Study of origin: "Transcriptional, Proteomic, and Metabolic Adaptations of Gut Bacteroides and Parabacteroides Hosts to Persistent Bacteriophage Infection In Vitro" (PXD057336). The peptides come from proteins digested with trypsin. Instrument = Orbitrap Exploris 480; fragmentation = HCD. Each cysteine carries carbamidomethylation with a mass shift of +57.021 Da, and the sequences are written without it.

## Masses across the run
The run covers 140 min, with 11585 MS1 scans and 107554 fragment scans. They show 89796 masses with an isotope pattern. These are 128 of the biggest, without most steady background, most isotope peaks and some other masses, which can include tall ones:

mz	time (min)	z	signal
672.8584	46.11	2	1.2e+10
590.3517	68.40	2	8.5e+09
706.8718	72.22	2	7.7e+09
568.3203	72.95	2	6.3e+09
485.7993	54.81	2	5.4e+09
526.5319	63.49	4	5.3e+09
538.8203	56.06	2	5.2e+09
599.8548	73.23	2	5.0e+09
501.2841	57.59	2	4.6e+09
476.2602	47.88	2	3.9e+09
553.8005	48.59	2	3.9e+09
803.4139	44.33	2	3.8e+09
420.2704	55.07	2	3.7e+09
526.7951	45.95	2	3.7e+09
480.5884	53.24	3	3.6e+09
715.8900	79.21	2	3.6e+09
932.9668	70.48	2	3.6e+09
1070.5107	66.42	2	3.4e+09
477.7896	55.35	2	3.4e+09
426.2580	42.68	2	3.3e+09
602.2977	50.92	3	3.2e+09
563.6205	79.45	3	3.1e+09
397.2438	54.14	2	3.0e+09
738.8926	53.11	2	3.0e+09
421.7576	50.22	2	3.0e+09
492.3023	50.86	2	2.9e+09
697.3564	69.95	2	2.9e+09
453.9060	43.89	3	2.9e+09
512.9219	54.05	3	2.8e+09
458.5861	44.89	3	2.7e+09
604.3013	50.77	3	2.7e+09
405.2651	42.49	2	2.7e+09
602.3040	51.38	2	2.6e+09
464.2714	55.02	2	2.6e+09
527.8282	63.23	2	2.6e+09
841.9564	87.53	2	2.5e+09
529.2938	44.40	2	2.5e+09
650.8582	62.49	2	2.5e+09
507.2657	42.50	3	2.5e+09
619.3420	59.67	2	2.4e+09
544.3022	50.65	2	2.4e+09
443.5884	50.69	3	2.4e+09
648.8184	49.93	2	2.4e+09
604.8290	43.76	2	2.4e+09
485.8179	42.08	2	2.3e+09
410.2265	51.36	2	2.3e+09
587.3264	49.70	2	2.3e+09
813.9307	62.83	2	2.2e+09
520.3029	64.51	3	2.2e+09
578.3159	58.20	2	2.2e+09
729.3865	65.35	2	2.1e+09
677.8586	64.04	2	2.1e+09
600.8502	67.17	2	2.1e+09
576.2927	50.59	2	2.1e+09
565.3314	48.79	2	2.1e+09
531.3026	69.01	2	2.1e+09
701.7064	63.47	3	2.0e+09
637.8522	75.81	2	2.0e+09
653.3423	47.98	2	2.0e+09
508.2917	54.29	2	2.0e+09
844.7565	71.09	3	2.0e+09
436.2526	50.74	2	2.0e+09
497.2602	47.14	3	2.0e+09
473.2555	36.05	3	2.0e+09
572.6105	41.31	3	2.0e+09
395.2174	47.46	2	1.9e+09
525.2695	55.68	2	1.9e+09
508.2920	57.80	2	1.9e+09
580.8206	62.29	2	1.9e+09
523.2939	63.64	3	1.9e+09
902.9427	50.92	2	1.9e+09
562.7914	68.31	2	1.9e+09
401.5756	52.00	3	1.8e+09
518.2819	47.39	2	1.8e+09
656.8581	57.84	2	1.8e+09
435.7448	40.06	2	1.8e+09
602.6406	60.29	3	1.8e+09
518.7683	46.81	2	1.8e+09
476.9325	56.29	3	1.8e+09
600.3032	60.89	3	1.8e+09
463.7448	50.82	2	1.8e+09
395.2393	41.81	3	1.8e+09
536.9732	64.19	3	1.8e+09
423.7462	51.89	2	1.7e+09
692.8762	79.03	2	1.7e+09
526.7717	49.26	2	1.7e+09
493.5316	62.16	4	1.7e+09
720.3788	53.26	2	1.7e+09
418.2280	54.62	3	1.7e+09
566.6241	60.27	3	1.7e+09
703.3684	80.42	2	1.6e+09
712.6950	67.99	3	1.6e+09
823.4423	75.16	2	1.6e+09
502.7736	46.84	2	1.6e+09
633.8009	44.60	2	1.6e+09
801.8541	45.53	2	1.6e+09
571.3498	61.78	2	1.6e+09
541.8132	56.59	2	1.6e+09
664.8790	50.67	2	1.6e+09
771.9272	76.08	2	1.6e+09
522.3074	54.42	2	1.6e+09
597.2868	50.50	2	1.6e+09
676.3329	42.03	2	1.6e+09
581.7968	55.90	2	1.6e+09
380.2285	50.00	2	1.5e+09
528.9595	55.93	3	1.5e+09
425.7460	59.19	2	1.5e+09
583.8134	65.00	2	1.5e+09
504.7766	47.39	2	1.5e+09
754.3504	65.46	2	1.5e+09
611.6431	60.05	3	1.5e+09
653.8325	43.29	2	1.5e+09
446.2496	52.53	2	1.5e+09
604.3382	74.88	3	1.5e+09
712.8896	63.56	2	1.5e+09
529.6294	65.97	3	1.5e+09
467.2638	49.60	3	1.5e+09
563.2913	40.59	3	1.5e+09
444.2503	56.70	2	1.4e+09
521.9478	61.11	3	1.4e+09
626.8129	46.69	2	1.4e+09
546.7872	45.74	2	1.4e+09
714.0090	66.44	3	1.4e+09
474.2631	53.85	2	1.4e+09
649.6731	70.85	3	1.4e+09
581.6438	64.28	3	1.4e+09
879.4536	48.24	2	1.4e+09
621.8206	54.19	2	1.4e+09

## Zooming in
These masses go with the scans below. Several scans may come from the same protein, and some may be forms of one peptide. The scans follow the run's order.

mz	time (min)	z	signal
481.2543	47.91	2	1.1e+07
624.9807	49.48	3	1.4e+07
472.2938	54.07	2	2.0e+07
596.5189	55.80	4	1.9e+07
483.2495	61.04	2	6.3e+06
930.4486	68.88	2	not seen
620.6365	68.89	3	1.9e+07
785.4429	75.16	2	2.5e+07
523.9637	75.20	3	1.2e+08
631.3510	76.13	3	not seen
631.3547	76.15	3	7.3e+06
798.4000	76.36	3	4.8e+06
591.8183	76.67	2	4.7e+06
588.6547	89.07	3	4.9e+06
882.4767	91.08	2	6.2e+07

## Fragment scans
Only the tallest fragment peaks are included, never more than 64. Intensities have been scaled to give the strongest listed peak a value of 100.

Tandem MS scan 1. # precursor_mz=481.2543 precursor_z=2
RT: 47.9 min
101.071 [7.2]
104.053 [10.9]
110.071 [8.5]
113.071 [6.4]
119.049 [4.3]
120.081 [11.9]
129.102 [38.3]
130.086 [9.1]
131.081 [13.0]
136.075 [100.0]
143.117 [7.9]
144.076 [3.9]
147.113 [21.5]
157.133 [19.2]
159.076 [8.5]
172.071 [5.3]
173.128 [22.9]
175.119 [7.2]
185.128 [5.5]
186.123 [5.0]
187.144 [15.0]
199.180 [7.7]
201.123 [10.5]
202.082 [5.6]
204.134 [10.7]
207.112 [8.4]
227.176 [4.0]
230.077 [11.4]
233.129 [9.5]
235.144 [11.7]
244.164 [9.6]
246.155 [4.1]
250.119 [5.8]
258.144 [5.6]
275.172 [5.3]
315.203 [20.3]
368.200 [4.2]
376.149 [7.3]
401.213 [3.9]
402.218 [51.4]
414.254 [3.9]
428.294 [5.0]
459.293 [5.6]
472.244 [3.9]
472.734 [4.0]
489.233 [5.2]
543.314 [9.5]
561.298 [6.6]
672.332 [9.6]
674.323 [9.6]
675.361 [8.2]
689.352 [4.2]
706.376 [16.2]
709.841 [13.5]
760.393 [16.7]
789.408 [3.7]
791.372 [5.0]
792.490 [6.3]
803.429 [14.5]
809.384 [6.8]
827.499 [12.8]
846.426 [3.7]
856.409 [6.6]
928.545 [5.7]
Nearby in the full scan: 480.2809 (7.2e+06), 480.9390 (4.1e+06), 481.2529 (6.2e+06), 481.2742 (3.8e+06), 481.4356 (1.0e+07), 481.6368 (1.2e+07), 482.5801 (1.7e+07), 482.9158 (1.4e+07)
Ion assignments:
- 147.113: y1
- 315.203: y3
- 543.314: y5
- 706.376: y6
- 803.429: y7
- 402.218: y7^2+
- 159.076: b2
- 129.102: y1-18
- 130.086: y1-17
- 201.123: y2-17
- 689.352: y6-17
- 131.081: a2
- 472.244: precursor-18^2+
- 472.734: precursor-17^2+
- 376.149: int(PYD)
- 489.233: int(PYDI)
- 136.075: imm. Y
Candidate: GTPYDIPAK (99%)
From: LD-carboxypeptidase (DWX27_17880, A0AAQ0LL32, Bacteroides intestinalis)

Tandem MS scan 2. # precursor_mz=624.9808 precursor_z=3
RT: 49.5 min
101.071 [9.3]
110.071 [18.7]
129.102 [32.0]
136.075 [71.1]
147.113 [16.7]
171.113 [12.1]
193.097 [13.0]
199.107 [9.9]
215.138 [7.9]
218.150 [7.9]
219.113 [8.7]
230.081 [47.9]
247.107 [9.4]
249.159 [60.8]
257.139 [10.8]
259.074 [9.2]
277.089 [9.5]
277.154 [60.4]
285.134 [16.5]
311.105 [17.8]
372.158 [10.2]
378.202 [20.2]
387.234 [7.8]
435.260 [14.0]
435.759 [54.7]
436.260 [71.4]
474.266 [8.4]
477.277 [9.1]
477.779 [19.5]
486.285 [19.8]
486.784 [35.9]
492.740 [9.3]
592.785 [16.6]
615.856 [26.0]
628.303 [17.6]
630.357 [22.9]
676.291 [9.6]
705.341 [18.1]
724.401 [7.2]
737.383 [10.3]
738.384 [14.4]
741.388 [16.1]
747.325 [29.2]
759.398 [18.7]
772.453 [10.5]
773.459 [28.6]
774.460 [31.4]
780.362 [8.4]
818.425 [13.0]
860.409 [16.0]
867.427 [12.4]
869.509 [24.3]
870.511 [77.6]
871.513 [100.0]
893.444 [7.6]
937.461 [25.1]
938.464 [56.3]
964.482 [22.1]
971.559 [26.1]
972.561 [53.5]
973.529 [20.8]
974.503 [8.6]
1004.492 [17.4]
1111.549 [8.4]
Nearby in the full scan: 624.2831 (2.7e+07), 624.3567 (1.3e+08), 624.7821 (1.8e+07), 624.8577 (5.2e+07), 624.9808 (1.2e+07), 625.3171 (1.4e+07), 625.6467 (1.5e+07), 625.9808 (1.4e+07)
Ion assignments:
- 147.113: y1
- 218.150: y2
- 705.341: y6
- 818.425: y7
- 1004.492: y9
- 257.139: b4^2+
- 628.303: b5
- 741.388: b6
- 492.740: b8^2+
- 129.102: y1-18
- 101.071: a1
Candidate: QRVEDLQDALDDEKAK (90%)
From: LD-carboxypeptidase (DWX27_17880, A0AAQ0LL32, Bacteroides intestinalis)
Probable second peptide in the scan: GYASHEKETLEGVVEAR, 3+, precursor 625.65. Ions: y4 474.266, y6 630.357, y7 759.398, y9 973.529

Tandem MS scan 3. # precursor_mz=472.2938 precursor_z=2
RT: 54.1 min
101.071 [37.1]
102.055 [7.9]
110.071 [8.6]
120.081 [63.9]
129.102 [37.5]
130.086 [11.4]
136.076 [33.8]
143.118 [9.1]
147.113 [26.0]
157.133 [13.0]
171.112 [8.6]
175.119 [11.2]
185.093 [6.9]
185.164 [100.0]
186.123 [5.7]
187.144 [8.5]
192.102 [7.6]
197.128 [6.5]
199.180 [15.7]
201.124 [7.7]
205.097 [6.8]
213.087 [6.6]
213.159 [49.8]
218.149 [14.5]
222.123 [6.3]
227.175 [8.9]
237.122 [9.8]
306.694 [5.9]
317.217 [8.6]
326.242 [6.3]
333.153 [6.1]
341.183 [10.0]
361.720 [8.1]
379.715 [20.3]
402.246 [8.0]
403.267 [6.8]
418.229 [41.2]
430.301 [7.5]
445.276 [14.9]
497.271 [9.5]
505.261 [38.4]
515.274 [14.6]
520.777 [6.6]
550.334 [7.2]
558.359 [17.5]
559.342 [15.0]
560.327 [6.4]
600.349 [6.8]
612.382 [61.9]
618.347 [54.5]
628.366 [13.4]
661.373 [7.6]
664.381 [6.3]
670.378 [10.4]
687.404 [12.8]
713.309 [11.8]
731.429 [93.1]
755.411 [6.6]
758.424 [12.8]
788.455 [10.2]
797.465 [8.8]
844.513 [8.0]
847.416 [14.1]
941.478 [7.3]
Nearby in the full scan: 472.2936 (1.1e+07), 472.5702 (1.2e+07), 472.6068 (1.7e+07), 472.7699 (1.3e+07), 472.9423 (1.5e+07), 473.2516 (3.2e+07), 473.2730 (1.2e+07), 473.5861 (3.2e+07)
Ion assignments:
- 147.113: y1
- 418.229: y4
- 505.261: y5
- 618.347: y6
- 731.429: y7
- 844.513: y8
- 213.159: b2
- 326.242: b3
- 129.102: y1-18
- 130.086: y1-17
- 185.164: a2
Candidate: VIILSPSSK (95%)
From: LD-carboxypeptidase (DWX27_17880, A0AAQ0LL32, Bacteroides intestinalis)
Probable second peptide in the scan: KAVESLTQELVAK, 3+, precursor 472.61. Ions: y2 218.149, y3 317.217, y4 430.301, y5 559.342, b6 628.366, y6 687.404, y7 788.455

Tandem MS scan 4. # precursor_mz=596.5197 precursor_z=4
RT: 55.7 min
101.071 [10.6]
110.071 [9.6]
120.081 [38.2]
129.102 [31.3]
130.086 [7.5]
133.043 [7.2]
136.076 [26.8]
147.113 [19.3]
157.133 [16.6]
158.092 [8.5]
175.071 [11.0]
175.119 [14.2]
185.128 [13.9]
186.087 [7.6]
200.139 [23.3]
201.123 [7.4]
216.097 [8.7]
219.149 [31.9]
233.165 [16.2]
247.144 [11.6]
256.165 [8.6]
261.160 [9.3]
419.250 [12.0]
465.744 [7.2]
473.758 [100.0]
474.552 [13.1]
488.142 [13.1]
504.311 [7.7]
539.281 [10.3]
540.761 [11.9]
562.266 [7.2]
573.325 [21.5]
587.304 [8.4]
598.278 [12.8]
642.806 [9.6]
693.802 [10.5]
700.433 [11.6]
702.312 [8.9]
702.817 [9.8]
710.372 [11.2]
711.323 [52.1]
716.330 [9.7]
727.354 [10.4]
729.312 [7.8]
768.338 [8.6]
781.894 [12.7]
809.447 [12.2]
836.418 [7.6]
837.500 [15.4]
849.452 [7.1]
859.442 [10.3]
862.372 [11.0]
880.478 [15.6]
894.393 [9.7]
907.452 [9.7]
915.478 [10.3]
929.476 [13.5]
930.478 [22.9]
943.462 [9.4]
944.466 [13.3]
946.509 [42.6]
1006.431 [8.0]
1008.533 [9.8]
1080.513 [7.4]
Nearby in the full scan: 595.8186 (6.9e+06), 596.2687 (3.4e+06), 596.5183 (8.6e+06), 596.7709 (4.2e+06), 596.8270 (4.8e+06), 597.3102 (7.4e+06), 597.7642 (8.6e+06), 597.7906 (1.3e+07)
Ion assignments:
- 175.119: y1
- 716.330: y5
- 943.462: y7
- 1080.513: y8
- 540.761: y8^2+
- 768.338: y12^2+
- 862.372: y14^2+
- 158.092: y1-17
- 702.312: y11-17^2+
- 729.312: b8-17
- 175.071: a2
- 110.071: imm. H
- 133.043: imm. C(cam)
- 702.817: y11-17^2+ M+1
- 944.466: y7 M+1
Candidate: DSNTGAISTDPENHNLMCHLR at M+1 (65%); or DSNTGAISTDPEN(deam)HNLMCHLR (20%)
A deamidated peptide is hard to tell from a heavier isotope of the unmodified one.
From: 2-oxoacid:acceptor oxidoreductase, alpha subunit (HMPREF2531_03679, A0A139L265, Bacteroides intestinalis)

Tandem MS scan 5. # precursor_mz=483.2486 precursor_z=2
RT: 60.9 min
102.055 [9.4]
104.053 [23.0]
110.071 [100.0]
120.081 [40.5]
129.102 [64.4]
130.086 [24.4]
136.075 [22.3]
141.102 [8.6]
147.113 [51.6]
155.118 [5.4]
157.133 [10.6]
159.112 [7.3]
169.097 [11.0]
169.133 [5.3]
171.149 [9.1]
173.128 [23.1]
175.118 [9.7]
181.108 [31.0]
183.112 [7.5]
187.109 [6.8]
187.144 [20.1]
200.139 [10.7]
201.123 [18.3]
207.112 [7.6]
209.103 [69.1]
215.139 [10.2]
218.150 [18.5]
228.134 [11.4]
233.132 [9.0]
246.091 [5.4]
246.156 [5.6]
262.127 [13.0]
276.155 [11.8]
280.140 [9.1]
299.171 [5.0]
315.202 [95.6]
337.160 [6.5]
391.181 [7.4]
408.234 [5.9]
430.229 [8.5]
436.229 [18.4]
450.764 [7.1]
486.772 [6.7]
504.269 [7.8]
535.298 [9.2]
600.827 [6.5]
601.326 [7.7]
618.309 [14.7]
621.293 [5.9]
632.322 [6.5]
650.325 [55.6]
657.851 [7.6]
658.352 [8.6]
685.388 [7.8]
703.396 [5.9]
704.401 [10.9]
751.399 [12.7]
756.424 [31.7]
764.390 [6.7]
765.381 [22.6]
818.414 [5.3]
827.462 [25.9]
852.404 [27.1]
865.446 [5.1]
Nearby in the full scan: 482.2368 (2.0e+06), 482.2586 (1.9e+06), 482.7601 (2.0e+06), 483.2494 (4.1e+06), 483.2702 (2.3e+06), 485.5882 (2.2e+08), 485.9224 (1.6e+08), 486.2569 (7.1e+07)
Ion assignments:
- 276.155: y2
- 391.181: y3
- 504.269: y4
- 618.309: y5
- 765.381: y6
- 852.404: y7
- 201.123: b2
- 183.112: b2-18
- 173.128: a2
- 102.055: imm. E
- 120.081: imm. F
Candidate: LSFNLDKE (99%)
From: LD-carboxypeptidase (DWX27_17880, A0AAQ0LL32, Bacteroides intestinalis)

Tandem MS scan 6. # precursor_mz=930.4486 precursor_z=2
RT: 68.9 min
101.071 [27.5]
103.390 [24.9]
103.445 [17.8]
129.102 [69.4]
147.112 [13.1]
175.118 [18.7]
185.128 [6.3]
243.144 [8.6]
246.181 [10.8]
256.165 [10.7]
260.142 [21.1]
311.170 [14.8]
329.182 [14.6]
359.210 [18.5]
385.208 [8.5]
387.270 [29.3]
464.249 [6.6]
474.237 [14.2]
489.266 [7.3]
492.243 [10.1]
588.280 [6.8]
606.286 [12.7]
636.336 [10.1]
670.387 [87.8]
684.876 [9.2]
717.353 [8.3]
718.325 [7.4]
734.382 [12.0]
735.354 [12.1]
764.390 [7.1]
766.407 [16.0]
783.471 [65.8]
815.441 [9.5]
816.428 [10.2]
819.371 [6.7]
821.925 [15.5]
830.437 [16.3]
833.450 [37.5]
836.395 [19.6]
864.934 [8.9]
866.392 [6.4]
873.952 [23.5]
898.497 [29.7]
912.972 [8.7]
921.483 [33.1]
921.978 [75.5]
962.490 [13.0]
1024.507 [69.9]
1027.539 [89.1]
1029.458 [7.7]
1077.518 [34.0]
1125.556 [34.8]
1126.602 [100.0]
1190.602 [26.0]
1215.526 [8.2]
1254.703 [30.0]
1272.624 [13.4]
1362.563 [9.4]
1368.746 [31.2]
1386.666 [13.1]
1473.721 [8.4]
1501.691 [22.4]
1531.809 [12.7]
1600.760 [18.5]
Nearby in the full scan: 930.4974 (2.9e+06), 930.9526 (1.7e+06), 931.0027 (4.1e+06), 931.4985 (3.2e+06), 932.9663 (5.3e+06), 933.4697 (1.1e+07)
Ion assignments:
- 147.112: y1
- 246.181: y2
- 489.266: y4
- 636.336: y5
- 764.390: y6
- 1024.507: y8
- 1125.556: y9
- 1272.624: y10
- 1386.666: y11
- 1501.691: y12
- 1600.760: y13
- 864.934: y14^2+
- 260.142: b2
- 359.210: b3
- 474.237: b4
- 588.280: b5
- 735.354: b6
- 836.395: b7
- 129.102: y1-18
- 718.325: b6-17
- 819.371: b7-17
- 101.071: imm. Q
Candidate: MKVDNFTPYQFNEVK (99%)
From: 2-oxoacid:acceptor oxidoreductase, alpha subunit (HMPREF2531_03679, A0A139L265, Bacteroides intestinalis)
Probable second peptide in the scan: LSQYNKVEDIPADVLR, 2+, precursor 930.50. Ions: y1 175.118, b3 329.182, y3 387.270, b4 492.243, b5 606.286, y6 670.387, b6 734.382, y7 783.471, b7 833.450, y8 898.497, b8 962.490, y9 1027.539, b9 1077.518, y10 1126.602, b10 1190.602, y11 1254.703, y12 1368.746, b13 1473.721, y13 1531.809

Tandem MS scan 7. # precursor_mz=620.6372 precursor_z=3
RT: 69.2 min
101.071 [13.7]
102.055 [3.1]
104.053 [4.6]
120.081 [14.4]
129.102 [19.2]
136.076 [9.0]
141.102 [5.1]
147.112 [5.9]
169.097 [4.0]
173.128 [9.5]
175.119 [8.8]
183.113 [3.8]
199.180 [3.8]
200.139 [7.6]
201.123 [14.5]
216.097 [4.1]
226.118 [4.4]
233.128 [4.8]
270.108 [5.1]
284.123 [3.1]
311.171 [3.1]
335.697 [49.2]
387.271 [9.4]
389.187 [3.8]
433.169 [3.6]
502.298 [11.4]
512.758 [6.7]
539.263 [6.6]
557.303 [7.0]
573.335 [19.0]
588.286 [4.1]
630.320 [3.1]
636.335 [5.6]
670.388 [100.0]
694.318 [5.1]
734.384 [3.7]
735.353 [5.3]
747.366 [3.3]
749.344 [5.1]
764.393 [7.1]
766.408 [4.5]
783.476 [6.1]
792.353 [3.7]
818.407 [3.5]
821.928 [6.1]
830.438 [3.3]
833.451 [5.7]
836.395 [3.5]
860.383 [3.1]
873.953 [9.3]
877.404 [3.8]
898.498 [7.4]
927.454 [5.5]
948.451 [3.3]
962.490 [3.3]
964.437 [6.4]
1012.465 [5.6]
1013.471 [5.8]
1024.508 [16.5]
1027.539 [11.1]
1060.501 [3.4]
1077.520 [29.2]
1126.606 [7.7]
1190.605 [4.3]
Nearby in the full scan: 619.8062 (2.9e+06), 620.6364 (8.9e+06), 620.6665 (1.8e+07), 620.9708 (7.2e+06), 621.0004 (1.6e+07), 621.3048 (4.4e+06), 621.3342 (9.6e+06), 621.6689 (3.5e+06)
Same neutral mass as scan 6, in a different charge state and at about the same time. The peaks in common include scan 6's b5, b6, b7, y1, y5, y6 and y8.
Ion assignments:
- 147.112: y1
- 636.335: y5
- 764.393: y6
- 927.454: y7
- 1024.508: y8
- 512.758: y8^2+
- 588.286: b5
- 735.353: b6
- 836.395: b7
- 129.102: y1-18
- 747.366: y6-17
- 101.071: imm. Q
- 102.055: imm. E
- 104.053: imm. M
- 120.081: imm. F
- 136.076: imm. Y
Candidate: MKVDNFTPYQFNEVK (99%)
From: 2-oxoacid:acceptor oxidoreductase, alpha subunit (HMPREF2531_03679, A0A139L265, Bacteroides intestinalis)
Probable second peptide in the scan: LSQYNKVEDIPADVLR, 3+, precursor 620.67. Ions: y1 175.119, b2 201.123, y3 387.271, y4 502.298, y5 573.335, y6 670.388, b6 734.384, y7 783.476, b7 833.451, y8 898.498, b8 962.490, y9 1027.539, b9 1077.520, y10 1126.606, b10 1190.605

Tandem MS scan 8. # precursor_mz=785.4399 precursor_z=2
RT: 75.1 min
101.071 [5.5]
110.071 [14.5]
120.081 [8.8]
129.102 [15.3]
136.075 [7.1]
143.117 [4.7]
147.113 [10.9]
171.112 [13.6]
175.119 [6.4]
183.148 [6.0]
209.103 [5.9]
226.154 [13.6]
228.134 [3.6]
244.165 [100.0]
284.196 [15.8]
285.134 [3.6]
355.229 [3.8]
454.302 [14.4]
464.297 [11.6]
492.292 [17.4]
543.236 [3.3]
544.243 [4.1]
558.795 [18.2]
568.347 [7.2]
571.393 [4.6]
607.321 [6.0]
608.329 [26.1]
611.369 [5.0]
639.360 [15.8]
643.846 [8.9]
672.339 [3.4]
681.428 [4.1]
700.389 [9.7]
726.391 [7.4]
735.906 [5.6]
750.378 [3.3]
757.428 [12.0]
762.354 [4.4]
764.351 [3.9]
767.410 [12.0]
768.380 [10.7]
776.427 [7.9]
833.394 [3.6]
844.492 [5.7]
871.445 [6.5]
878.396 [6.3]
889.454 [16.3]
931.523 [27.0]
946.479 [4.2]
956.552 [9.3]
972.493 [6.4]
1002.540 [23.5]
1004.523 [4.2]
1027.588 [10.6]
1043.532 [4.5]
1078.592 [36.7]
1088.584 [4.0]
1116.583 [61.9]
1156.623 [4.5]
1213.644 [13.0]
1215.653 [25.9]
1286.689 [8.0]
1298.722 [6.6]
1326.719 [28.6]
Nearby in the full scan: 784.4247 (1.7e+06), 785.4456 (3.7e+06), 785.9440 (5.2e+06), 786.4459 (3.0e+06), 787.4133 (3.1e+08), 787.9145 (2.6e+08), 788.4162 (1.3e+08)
Ion assignments:
- 147.113: y1
- 244.165: y2
- 454.302: y4
- 568.347: y5
- 681.428: y6
- 844.492: y7
- 931.523: y8
- 1078.592: y9
- 1215.653: y10
- 608.329: y10^2+
- 1286.689: y11
- 643.846: y11^2+
- 700.389: y12^2+
- 735.906: y13^2+
- 171.112: b2
- 284.196: b3
- 355.229: b4
- 492.292: b5
- 639.360: b6
- 726.391: b7
- 889.454: b8
- 1002.540: b9
- 1116.583: b10
- 558.795: b10^2+
- 1213.644: b11
- 607.321: b11^2+
- 1326.719: b12
- 129.102: y1-18
- 226.154: y2-18
- 871.445: b8-18
- 143.117: a2
- 464.297: a5
- 611.369: a6
- 1088.584: a10
- 1298.722: a12
- 209.103: int(AH)
- 228.134: int(IN)
- 285.134: int(HF)
- 110.071: imm. H
- 120.081: imm. F
- 136.075: imm. Y
Candidate: VALAHFSYINPLPK (99%)
From: 2-oxoacid:acceptor oxidoreductase, alpha subunit (HMPREF2531_03679, A0A139L265, Bacteroides intestinalis)

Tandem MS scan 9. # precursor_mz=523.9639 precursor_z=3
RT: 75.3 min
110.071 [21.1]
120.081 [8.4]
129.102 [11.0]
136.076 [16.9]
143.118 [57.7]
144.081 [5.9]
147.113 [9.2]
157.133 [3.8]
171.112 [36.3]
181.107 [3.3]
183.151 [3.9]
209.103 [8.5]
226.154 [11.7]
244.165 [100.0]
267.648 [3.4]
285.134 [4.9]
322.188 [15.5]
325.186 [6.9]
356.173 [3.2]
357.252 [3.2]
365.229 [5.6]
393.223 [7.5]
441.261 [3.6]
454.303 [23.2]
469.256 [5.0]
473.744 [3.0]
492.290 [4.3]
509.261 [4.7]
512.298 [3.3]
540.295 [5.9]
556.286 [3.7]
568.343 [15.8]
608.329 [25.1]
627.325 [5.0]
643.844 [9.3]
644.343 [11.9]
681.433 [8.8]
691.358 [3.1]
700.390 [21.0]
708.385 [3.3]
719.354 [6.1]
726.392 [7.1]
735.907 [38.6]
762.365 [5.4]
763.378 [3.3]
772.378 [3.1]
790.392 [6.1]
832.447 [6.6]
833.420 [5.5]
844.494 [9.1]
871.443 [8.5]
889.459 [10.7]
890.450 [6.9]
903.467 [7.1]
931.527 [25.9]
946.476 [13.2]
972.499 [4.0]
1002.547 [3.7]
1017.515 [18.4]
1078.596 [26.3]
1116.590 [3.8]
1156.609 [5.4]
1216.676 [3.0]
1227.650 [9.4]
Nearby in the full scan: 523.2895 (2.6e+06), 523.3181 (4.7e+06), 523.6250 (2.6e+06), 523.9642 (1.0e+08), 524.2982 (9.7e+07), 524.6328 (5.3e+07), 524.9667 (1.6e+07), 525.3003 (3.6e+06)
The same neutral mass as scan 8, at another charge and at about the same time. Shared peaks include scan 8's y6, y7, y8, y9, y10^2+, y11^2+, y12^2+ and y13^2+.
Ion assignments:
- 147.113: y1
- 244.165: y2
- 357.252: y3
- 454.303: y4
- 568.343: y5
- 681.433: y6
- 844.494: y7
- 931.527: y8
- 1078.596: y9
- 608.329: y10^2+
- 643.844: y11^2+
- 700.390: y12^2+
- 735.907: y13^2+
- 171.112: b2
- 492.290: b5
- 726.392: b7
- 889.459: b8
- 1002.547: b9
- 1116.590: b10
- 129.102: y1-18
- 226.154: y2-18
- 708.385: b7-18
- 871.443: b8-18
- 143.118: a2
- 181.107: int(AH-28)
- 209.103: int(AH)
- 285.134: int(HF)
- 322.188: int(LAH)
- 325.186: int(INP)
- 356.173: int(AHF)
- 393.223: int(ALAH)
- 469.256: int(LAHF)
- 110.071: imm. H
- 120.081: imm. F
- 136.076: imm. Y
- 644.343: y11^2+ M+1
Candidate: VALAHFSYINPLPK (99%)
From: 2-oxoacid:acceptor oxidoreductase, alpha subunit (HMPREF2531_03679, A0A139L265, Bacteroides intestinalis)

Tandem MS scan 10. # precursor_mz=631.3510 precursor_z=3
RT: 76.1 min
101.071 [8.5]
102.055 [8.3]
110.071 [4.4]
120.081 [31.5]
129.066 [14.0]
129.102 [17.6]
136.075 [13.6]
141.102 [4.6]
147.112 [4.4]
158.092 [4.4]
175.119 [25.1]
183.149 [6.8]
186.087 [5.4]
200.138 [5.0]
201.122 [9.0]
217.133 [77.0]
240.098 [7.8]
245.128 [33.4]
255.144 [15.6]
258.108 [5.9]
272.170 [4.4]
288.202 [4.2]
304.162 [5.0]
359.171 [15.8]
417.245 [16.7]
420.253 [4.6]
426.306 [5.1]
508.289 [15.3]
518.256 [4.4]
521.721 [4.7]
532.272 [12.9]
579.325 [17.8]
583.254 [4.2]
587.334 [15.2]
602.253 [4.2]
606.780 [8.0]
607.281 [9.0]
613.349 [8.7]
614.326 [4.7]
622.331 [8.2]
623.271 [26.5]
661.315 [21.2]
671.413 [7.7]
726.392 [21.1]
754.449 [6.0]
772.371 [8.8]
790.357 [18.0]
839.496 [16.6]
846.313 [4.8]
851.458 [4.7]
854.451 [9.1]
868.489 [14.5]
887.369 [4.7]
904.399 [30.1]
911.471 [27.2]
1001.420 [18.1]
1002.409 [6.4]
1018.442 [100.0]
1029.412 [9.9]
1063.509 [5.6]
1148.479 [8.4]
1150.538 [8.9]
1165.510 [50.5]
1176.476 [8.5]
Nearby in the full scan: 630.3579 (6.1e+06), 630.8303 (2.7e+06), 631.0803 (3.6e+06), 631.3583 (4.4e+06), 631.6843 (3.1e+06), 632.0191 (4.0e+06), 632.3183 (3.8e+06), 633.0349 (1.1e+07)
Ion assignments:
- 175.119: y1
- 288.202: y2
- 508.289: y4
- 579.325: y5
- 726.392: y6
- 854.451: y7
- 911.471: y8
- 426.306: b4
- 754.449: b7
- 868.489: b8
- 158.092: y1-17
- 851.458: b8-17
- 101.071: imm. Q
- 102.055: imm. E
- 120.081: imm. F
- 136.075: imm. Y
Candidate: KVVVAEQNLGQFAGYLR (99%)
From: 2-oxoacid:acceptor oxidoreductase, alpha subunit (HMPREF2531_03679, A0A139L265, Bacteroides intestinalis)

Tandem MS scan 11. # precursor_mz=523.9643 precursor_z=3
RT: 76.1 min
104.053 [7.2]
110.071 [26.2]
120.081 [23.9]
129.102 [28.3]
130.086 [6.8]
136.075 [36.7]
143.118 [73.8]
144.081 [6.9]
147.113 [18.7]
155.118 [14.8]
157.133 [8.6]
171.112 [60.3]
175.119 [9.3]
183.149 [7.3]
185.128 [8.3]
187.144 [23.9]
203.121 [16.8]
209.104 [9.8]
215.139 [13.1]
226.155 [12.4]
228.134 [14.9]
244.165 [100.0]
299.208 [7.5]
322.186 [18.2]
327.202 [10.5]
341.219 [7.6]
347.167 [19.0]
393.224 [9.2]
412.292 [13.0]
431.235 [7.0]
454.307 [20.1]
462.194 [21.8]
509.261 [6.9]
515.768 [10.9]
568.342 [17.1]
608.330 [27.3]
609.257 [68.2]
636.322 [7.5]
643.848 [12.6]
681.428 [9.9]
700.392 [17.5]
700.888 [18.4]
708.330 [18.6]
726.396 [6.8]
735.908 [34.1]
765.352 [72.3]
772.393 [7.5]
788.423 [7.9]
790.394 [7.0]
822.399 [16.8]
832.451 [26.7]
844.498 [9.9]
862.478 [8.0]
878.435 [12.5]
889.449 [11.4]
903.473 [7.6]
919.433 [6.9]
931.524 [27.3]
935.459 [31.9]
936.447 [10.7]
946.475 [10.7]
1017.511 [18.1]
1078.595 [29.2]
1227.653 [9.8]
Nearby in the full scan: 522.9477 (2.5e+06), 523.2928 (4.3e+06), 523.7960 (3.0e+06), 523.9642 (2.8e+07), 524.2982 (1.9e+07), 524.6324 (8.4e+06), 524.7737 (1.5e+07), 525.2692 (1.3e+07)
Same precursor as scan 9. Recurring here: that scan's y6, y7, y8, y9, y10^2+, y11^2+, y12^2+ and y13^2+.
Ion assignments:
- 147.113: y1
- 244.165: y2
- 454.307: y4
- 568.342: y5
- 681.428: y6
- 341.219: y6^2+
- 844.498: y7
- 931.524: y8
- 1078.595: y9
- 608.330: y10^2+
- 643.848: y11^2+
- 700.392: y12^2+
- 735.908: y13^2+
- 171.112: b2
- 726.396: b7
- 889.449: b8
- 129.102: y1-18
- 130.086: y1-17
- 226.155: y2-18
- 143.118: a2
- 157.133: int(AL-28)
- 185.128: int(AL)
- 209.104: int(AH)
- 228.134: int(IN)
- 322.186: int(LAH)
- 393.224: int(ALAH)
- 110.071: imm. H
- 120.081: imm. F
- 136.075: imm. Y
- 700.888: y12^2+ M+1
Candidate: VALAHFSYINPLPK (99%)
From: 2-oxoacid:acceptor oxidoreductase, alpha subunit (HMPREF2531_03679, A0A139L265, Bacteroides intestinalis)

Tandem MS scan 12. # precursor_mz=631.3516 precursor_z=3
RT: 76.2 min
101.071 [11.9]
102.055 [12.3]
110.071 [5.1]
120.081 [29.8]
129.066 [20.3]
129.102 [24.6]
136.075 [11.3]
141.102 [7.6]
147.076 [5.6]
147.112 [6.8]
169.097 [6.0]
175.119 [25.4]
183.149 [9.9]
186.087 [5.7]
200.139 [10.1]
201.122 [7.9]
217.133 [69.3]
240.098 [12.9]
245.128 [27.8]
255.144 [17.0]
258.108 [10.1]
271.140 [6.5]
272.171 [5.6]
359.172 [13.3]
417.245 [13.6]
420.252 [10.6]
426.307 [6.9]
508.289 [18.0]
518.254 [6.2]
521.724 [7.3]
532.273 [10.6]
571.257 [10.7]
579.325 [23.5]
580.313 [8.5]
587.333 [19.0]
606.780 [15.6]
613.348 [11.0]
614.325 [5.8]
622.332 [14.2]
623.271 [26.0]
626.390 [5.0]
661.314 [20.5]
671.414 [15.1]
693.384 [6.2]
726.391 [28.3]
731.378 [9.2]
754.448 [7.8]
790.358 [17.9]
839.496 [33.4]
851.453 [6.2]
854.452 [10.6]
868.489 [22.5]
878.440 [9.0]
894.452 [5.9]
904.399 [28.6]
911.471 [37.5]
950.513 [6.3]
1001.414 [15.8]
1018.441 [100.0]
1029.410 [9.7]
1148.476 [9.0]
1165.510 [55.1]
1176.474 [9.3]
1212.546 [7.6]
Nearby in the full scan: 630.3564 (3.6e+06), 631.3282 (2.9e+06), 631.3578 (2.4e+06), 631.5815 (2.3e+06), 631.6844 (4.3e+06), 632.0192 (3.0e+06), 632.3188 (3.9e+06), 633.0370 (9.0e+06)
Same precursor as scan 10 and at about the same time. Recurring here: that scan's b7, b8, y1, y4, y5, y6, y7 and y8.
Ion assignments:
- 175.119: y1
- 508.289: y4
- 579.325: y5
- 726.391: y6
- 854.452: y7
- 911.471: y8
- 426.307: b4
- 626.390: b6
- 754.448: b7
- 868.489: b8
- 894.452: y8-17
- 851.453: b8-17
- 101.071: imm. Q
- 102.055: imm. E
- 120.081: imm. F
- 136.075: imm. Y
Candidate: KVVVAEQNLGQFAGYLR (99%)
From: 2-oxoacid:acceptor oxidoreductase, alpha subunit (HMPREF2531_03679, A0A139L265, Bacteroides intestinalis)

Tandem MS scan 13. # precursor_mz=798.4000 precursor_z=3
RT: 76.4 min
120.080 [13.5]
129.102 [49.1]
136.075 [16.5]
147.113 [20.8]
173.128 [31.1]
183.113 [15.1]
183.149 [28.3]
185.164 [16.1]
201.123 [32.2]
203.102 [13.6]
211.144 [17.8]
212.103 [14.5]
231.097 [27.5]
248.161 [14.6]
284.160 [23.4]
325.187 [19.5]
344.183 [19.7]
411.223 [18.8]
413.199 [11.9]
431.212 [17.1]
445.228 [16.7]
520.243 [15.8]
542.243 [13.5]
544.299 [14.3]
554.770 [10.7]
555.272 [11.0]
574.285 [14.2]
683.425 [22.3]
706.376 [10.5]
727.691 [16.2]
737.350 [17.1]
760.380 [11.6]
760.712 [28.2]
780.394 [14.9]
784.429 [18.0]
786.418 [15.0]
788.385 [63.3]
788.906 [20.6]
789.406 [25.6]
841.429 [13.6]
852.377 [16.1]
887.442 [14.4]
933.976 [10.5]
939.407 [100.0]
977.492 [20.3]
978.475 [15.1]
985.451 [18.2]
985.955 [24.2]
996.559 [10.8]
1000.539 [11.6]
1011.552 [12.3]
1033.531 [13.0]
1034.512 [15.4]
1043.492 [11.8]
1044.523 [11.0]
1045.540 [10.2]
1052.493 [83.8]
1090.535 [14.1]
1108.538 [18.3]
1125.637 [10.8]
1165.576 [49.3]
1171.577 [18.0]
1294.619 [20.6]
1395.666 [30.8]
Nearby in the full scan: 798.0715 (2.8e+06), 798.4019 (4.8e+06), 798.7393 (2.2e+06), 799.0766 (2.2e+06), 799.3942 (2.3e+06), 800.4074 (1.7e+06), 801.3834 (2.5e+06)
Ion assignments:
- 147.113: y1
- 248.161: y2
- 411.223: y3
- 574.285: y4
- 737.350: y5
- 852.377: y6
- 939.407: y7
- 1052.493: y8
- 1165.576: y9
- 1294.619: y10
- 1395.666: y11
- 129.102: y1-18
- 344.183: int(TEL)
- 431.212: int(VTTE)
- 445.228: int(TTEL)
- 136.075: imm. Y
Candidate: TM(ox)YGVTKVTTELLSDYYYTK at M+1 (90%)
From: Putative epimerase/dehydratase (BILFYP9_02996, A0A6N2W0I7, Bacteroides intestinalis)

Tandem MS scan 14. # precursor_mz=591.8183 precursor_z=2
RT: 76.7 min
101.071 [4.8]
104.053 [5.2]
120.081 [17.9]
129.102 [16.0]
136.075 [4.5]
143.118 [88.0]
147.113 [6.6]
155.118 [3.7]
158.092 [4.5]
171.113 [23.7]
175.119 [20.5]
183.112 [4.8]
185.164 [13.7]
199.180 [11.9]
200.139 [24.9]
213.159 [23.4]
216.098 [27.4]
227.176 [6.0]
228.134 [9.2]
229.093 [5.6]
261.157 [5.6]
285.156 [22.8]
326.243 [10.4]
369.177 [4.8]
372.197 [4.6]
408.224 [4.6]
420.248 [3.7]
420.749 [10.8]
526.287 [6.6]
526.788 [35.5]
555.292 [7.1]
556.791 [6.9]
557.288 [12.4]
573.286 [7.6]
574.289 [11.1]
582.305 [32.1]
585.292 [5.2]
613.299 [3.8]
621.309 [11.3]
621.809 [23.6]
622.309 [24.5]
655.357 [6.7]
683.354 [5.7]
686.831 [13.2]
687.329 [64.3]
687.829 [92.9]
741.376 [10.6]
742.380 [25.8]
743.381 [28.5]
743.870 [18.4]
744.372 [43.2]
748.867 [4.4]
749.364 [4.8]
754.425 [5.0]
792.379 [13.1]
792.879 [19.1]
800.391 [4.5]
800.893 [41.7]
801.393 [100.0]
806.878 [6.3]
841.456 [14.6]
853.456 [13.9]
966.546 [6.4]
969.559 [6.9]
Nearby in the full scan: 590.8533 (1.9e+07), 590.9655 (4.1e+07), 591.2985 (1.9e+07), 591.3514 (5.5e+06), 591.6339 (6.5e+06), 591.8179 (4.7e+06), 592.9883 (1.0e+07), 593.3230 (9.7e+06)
Ion assignments:
- 175.119: y1
- 655.357: y5
- 754.425: y6
- 841.456: y7
- 229.093: b3
- 158.092: y1-17
- 526.287: y9-17^2+
- 120.081: imm. F
- 136.075: imm. Y
Candidate: GGNLSVFYGLR (80%)
From: LD-carboxypeptidase (DWX27_17880, A0AAQ0LL32, Bacteroides intestinalis), if the peptide is right
Probable second peptide in the scan: TNLGIQFFNK, 2+, precursor 591.32. Ions: y1 147.113, b2 216.098, y2 261.157, y3 408.224, y4 555.292, y5 683.354, y7 853.456, y8 966.546

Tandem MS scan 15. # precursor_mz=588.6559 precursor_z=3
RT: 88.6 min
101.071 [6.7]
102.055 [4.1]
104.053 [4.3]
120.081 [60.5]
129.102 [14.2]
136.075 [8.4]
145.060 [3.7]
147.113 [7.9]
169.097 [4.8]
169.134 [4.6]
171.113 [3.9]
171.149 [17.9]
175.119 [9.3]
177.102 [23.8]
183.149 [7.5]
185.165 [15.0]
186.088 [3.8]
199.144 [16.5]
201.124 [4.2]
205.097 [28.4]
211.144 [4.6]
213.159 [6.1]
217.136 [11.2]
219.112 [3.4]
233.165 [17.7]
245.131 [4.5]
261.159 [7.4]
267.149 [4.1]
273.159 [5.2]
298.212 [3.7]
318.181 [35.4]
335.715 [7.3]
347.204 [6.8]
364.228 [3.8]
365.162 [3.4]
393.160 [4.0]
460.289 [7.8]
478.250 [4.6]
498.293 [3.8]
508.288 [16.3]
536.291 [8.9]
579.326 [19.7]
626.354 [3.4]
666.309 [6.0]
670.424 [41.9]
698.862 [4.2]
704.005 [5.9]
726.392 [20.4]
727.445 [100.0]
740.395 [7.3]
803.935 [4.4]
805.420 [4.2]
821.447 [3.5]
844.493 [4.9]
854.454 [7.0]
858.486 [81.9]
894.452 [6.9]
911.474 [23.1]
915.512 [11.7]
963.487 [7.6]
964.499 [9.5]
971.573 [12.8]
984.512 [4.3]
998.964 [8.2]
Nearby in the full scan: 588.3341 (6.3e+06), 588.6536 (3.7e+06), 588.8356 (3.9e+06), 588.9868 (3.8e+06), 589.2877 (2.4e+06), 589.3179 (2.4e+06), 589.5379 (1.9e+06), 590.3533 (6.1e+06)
Against scan 10, the neutral mass is about 128.09 Da lighter. The peaks in common include that scan's y1, y4, y5, y6, y7 and y8. Moved by the same mass: that scan's b4 to 298.212 (b3 here), b7 to 626.354 (b6 here), b8 to 740.395 (b7 here).
Ion assignments:
- 175.119: y1
- 508.288: y4
- 579.326: y5
- 726.392: y6
- 854.454: y7
- 911.474: y8
- 199.144: b2
- 298.212: b3
- 498.293: b5
- 626.354: b6
- 740.395: b7
- 894.452: y8-17
- 171.149: a2
- 101.071: imm. Q
- 102.055: imm. E
- 120.081: imm. F
- 136.075: imm. Y
Candidate: VVVAEQNLGQFAGYLR (90%)
From: 2-oxoacid:acceptor oxidoreductase, alpha subunit (HMPREF2531_03679, A0A139L265, Bacteroides intestinalis)
Probable second peptide in the scan: GFIMGPILATR, 2+, precursor 588.33. Ions: b2 205.097, b3 318.181, y3 347.204, y4 460.289, y6 670.424, y7 727.445, y8 858.486, y9 971.573

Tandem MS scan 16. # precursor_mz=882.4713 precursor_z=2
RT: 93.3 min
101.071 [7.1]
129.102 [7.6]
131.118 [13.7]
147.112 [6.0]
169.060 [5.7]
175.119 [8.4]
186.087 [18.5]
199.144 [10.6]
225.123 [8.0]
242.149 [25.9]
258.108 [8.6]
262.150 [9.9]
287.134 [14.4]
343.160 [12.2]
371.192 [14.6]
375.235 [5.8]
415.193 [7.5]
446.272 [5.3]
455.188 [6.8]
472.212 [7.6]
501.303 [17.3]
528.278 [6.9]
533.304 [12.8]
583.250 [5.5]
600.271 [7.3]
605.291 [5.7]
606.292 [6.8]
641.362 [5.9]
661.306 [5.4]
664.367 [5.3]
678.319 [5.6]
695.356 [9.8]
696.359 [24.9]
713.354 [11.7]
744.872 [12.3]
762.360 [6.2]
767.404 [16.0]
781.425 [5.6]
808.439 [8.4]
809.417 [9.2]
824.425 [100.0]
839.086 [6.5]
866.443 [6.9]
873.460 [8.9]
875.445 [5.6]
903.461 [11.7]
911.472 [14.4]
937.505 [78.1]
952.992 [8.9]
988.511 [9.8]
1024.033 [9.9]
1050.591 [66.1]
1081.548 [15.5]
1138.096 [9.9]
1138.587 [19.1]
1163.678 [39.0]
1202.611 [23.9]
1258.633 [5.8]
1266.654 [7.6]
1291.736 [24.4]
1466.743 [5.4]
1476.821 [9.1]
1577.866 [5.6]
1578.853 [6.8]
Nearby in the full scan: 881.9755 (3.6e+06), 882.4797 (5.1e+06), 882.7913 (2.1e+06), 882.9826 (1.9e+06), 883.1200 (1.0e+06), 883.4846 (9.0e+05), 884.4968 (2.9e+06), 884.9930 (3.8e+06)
Ion assignments:
- 175.119: y1
- 262.150: y2
- 375.235: y3
- 446.272: y4
- 533.304: y5
- 696.359: y6
- 767.404: y7
- 824.425: y8
- 937.505: y9
- 1050.591: y10
- 1163.678: y11
- 1291.736: y12
- 1476.821: y14
- 1577.866: y15
- 186.087: b2
- 287.134: b3
- 472.212: b5
- 600.271: b6
- 713.354: b7
- 169.060: b2-17
- 455.188: b5-17
- 583.250: b6-17
- 808.439: b8-18
- 809.417: b8-17
- 873.460: precursor-17^2+
- 242.149: int(QL)
- 415.193: int(QTGQ)
- 101.071: imm. Q
Candidate: GQTGQQLLLGAYSALSR at M+1 (90%)
From: succinate dehydrogenase (DW712_13515, A0A3E4L2U7, Bacteroides intestinalis)

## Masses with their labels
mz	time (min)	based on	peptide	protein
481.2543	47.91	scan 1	GTPYDIPAK	LD-carboxypeptidase (A0AAQ0LL32)
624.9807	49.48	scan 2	QRVEDLQDALDDEKAK	LD-carboxypeptidase (A0AAQ0LL32)
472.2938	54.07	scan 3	VIILSPSSK	LD-carboxypeptidase (A0AAQ0LL32)
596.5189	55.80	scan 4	DSNTGAISTDPENHNLMCHLR at M+1 (uncertain)	2-oxoacid:acceptor oxidoreductase, alpha subunit (A0A139L265)
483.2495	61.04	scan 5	LSFNLDKE	LD-carboxypeptidase (A0AAQ0LL32)
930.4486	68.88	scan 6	MKVDNFTPYQFNEVK	2-oxoacid:acceptor oxidoreductase, alpha subunit (A0A139L265)
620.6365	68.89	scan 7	MKVDNFTPYQFNEVK	2-oxoacid:acceptor oxidoreductase, alpha subunit (A0A139L265)
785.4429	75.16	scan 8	VALAHFSYINPLPK	2-oxoacid:acceptor oxidoreductase, alpha subunit (A0A139L265)
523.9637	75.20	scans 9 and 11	VALAHFSYINPLPK	2-oxoacid:acceptor oxidoreductase, alpha subunit (A0A139L265)
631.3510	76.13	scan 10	KVVVAEQNLGQFAGYLR	2-oxoacid:acceptor oxidoreductase, alpha subunit (A0A139L265)
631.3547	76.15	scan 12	KVVVAEQNLGQFAGYLR	2-oxoacid:acceptor oxidoreductase, alpha subunit (A0A139L265)
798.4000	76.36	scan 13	TM(ox)YGVTKVTTELLSDYYYTK at M+1	Putative epimerase/dehydratase (A0A6N2W0I7)
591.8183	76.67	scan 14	GGNLSVFYGLR (uncertain)	LD-carboxypeptidase (A0AAQ0LL32), if the peptide is right
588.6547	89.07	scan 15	VVVAEQNLGQFAGYLR	2-oxoacid:acceptor oxidoreductase, alpha subunit (A0A139L265)
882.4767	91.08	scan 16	GQTGQQLLLGAYSALSR at M+1	succinate dehydrogenase (A0A3E4L2U7)

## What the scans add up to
- Scans 1, 2, 3 and 5: 4 peptides of LD-carboxypeptidase (DWX27_17880, A0AAQ0LL32, Bacteroides intestinalis). These scans cover residues 16-24, 63-78, 205-213 and 313-320 of its 320 residues. Scan 14 may belong here too.
- Scans 4, 6, 7, 8, 9, 10, 11, 12 and 15: 5 peptides of 2-oxoacid:acceptor oxidoreductase, alpha subunit (HMPREF2531_03679, A0A139L265, Bacteroides intestinalis). These scans cover residues 472-492, 541-554 and 565-596 of its 615 residues.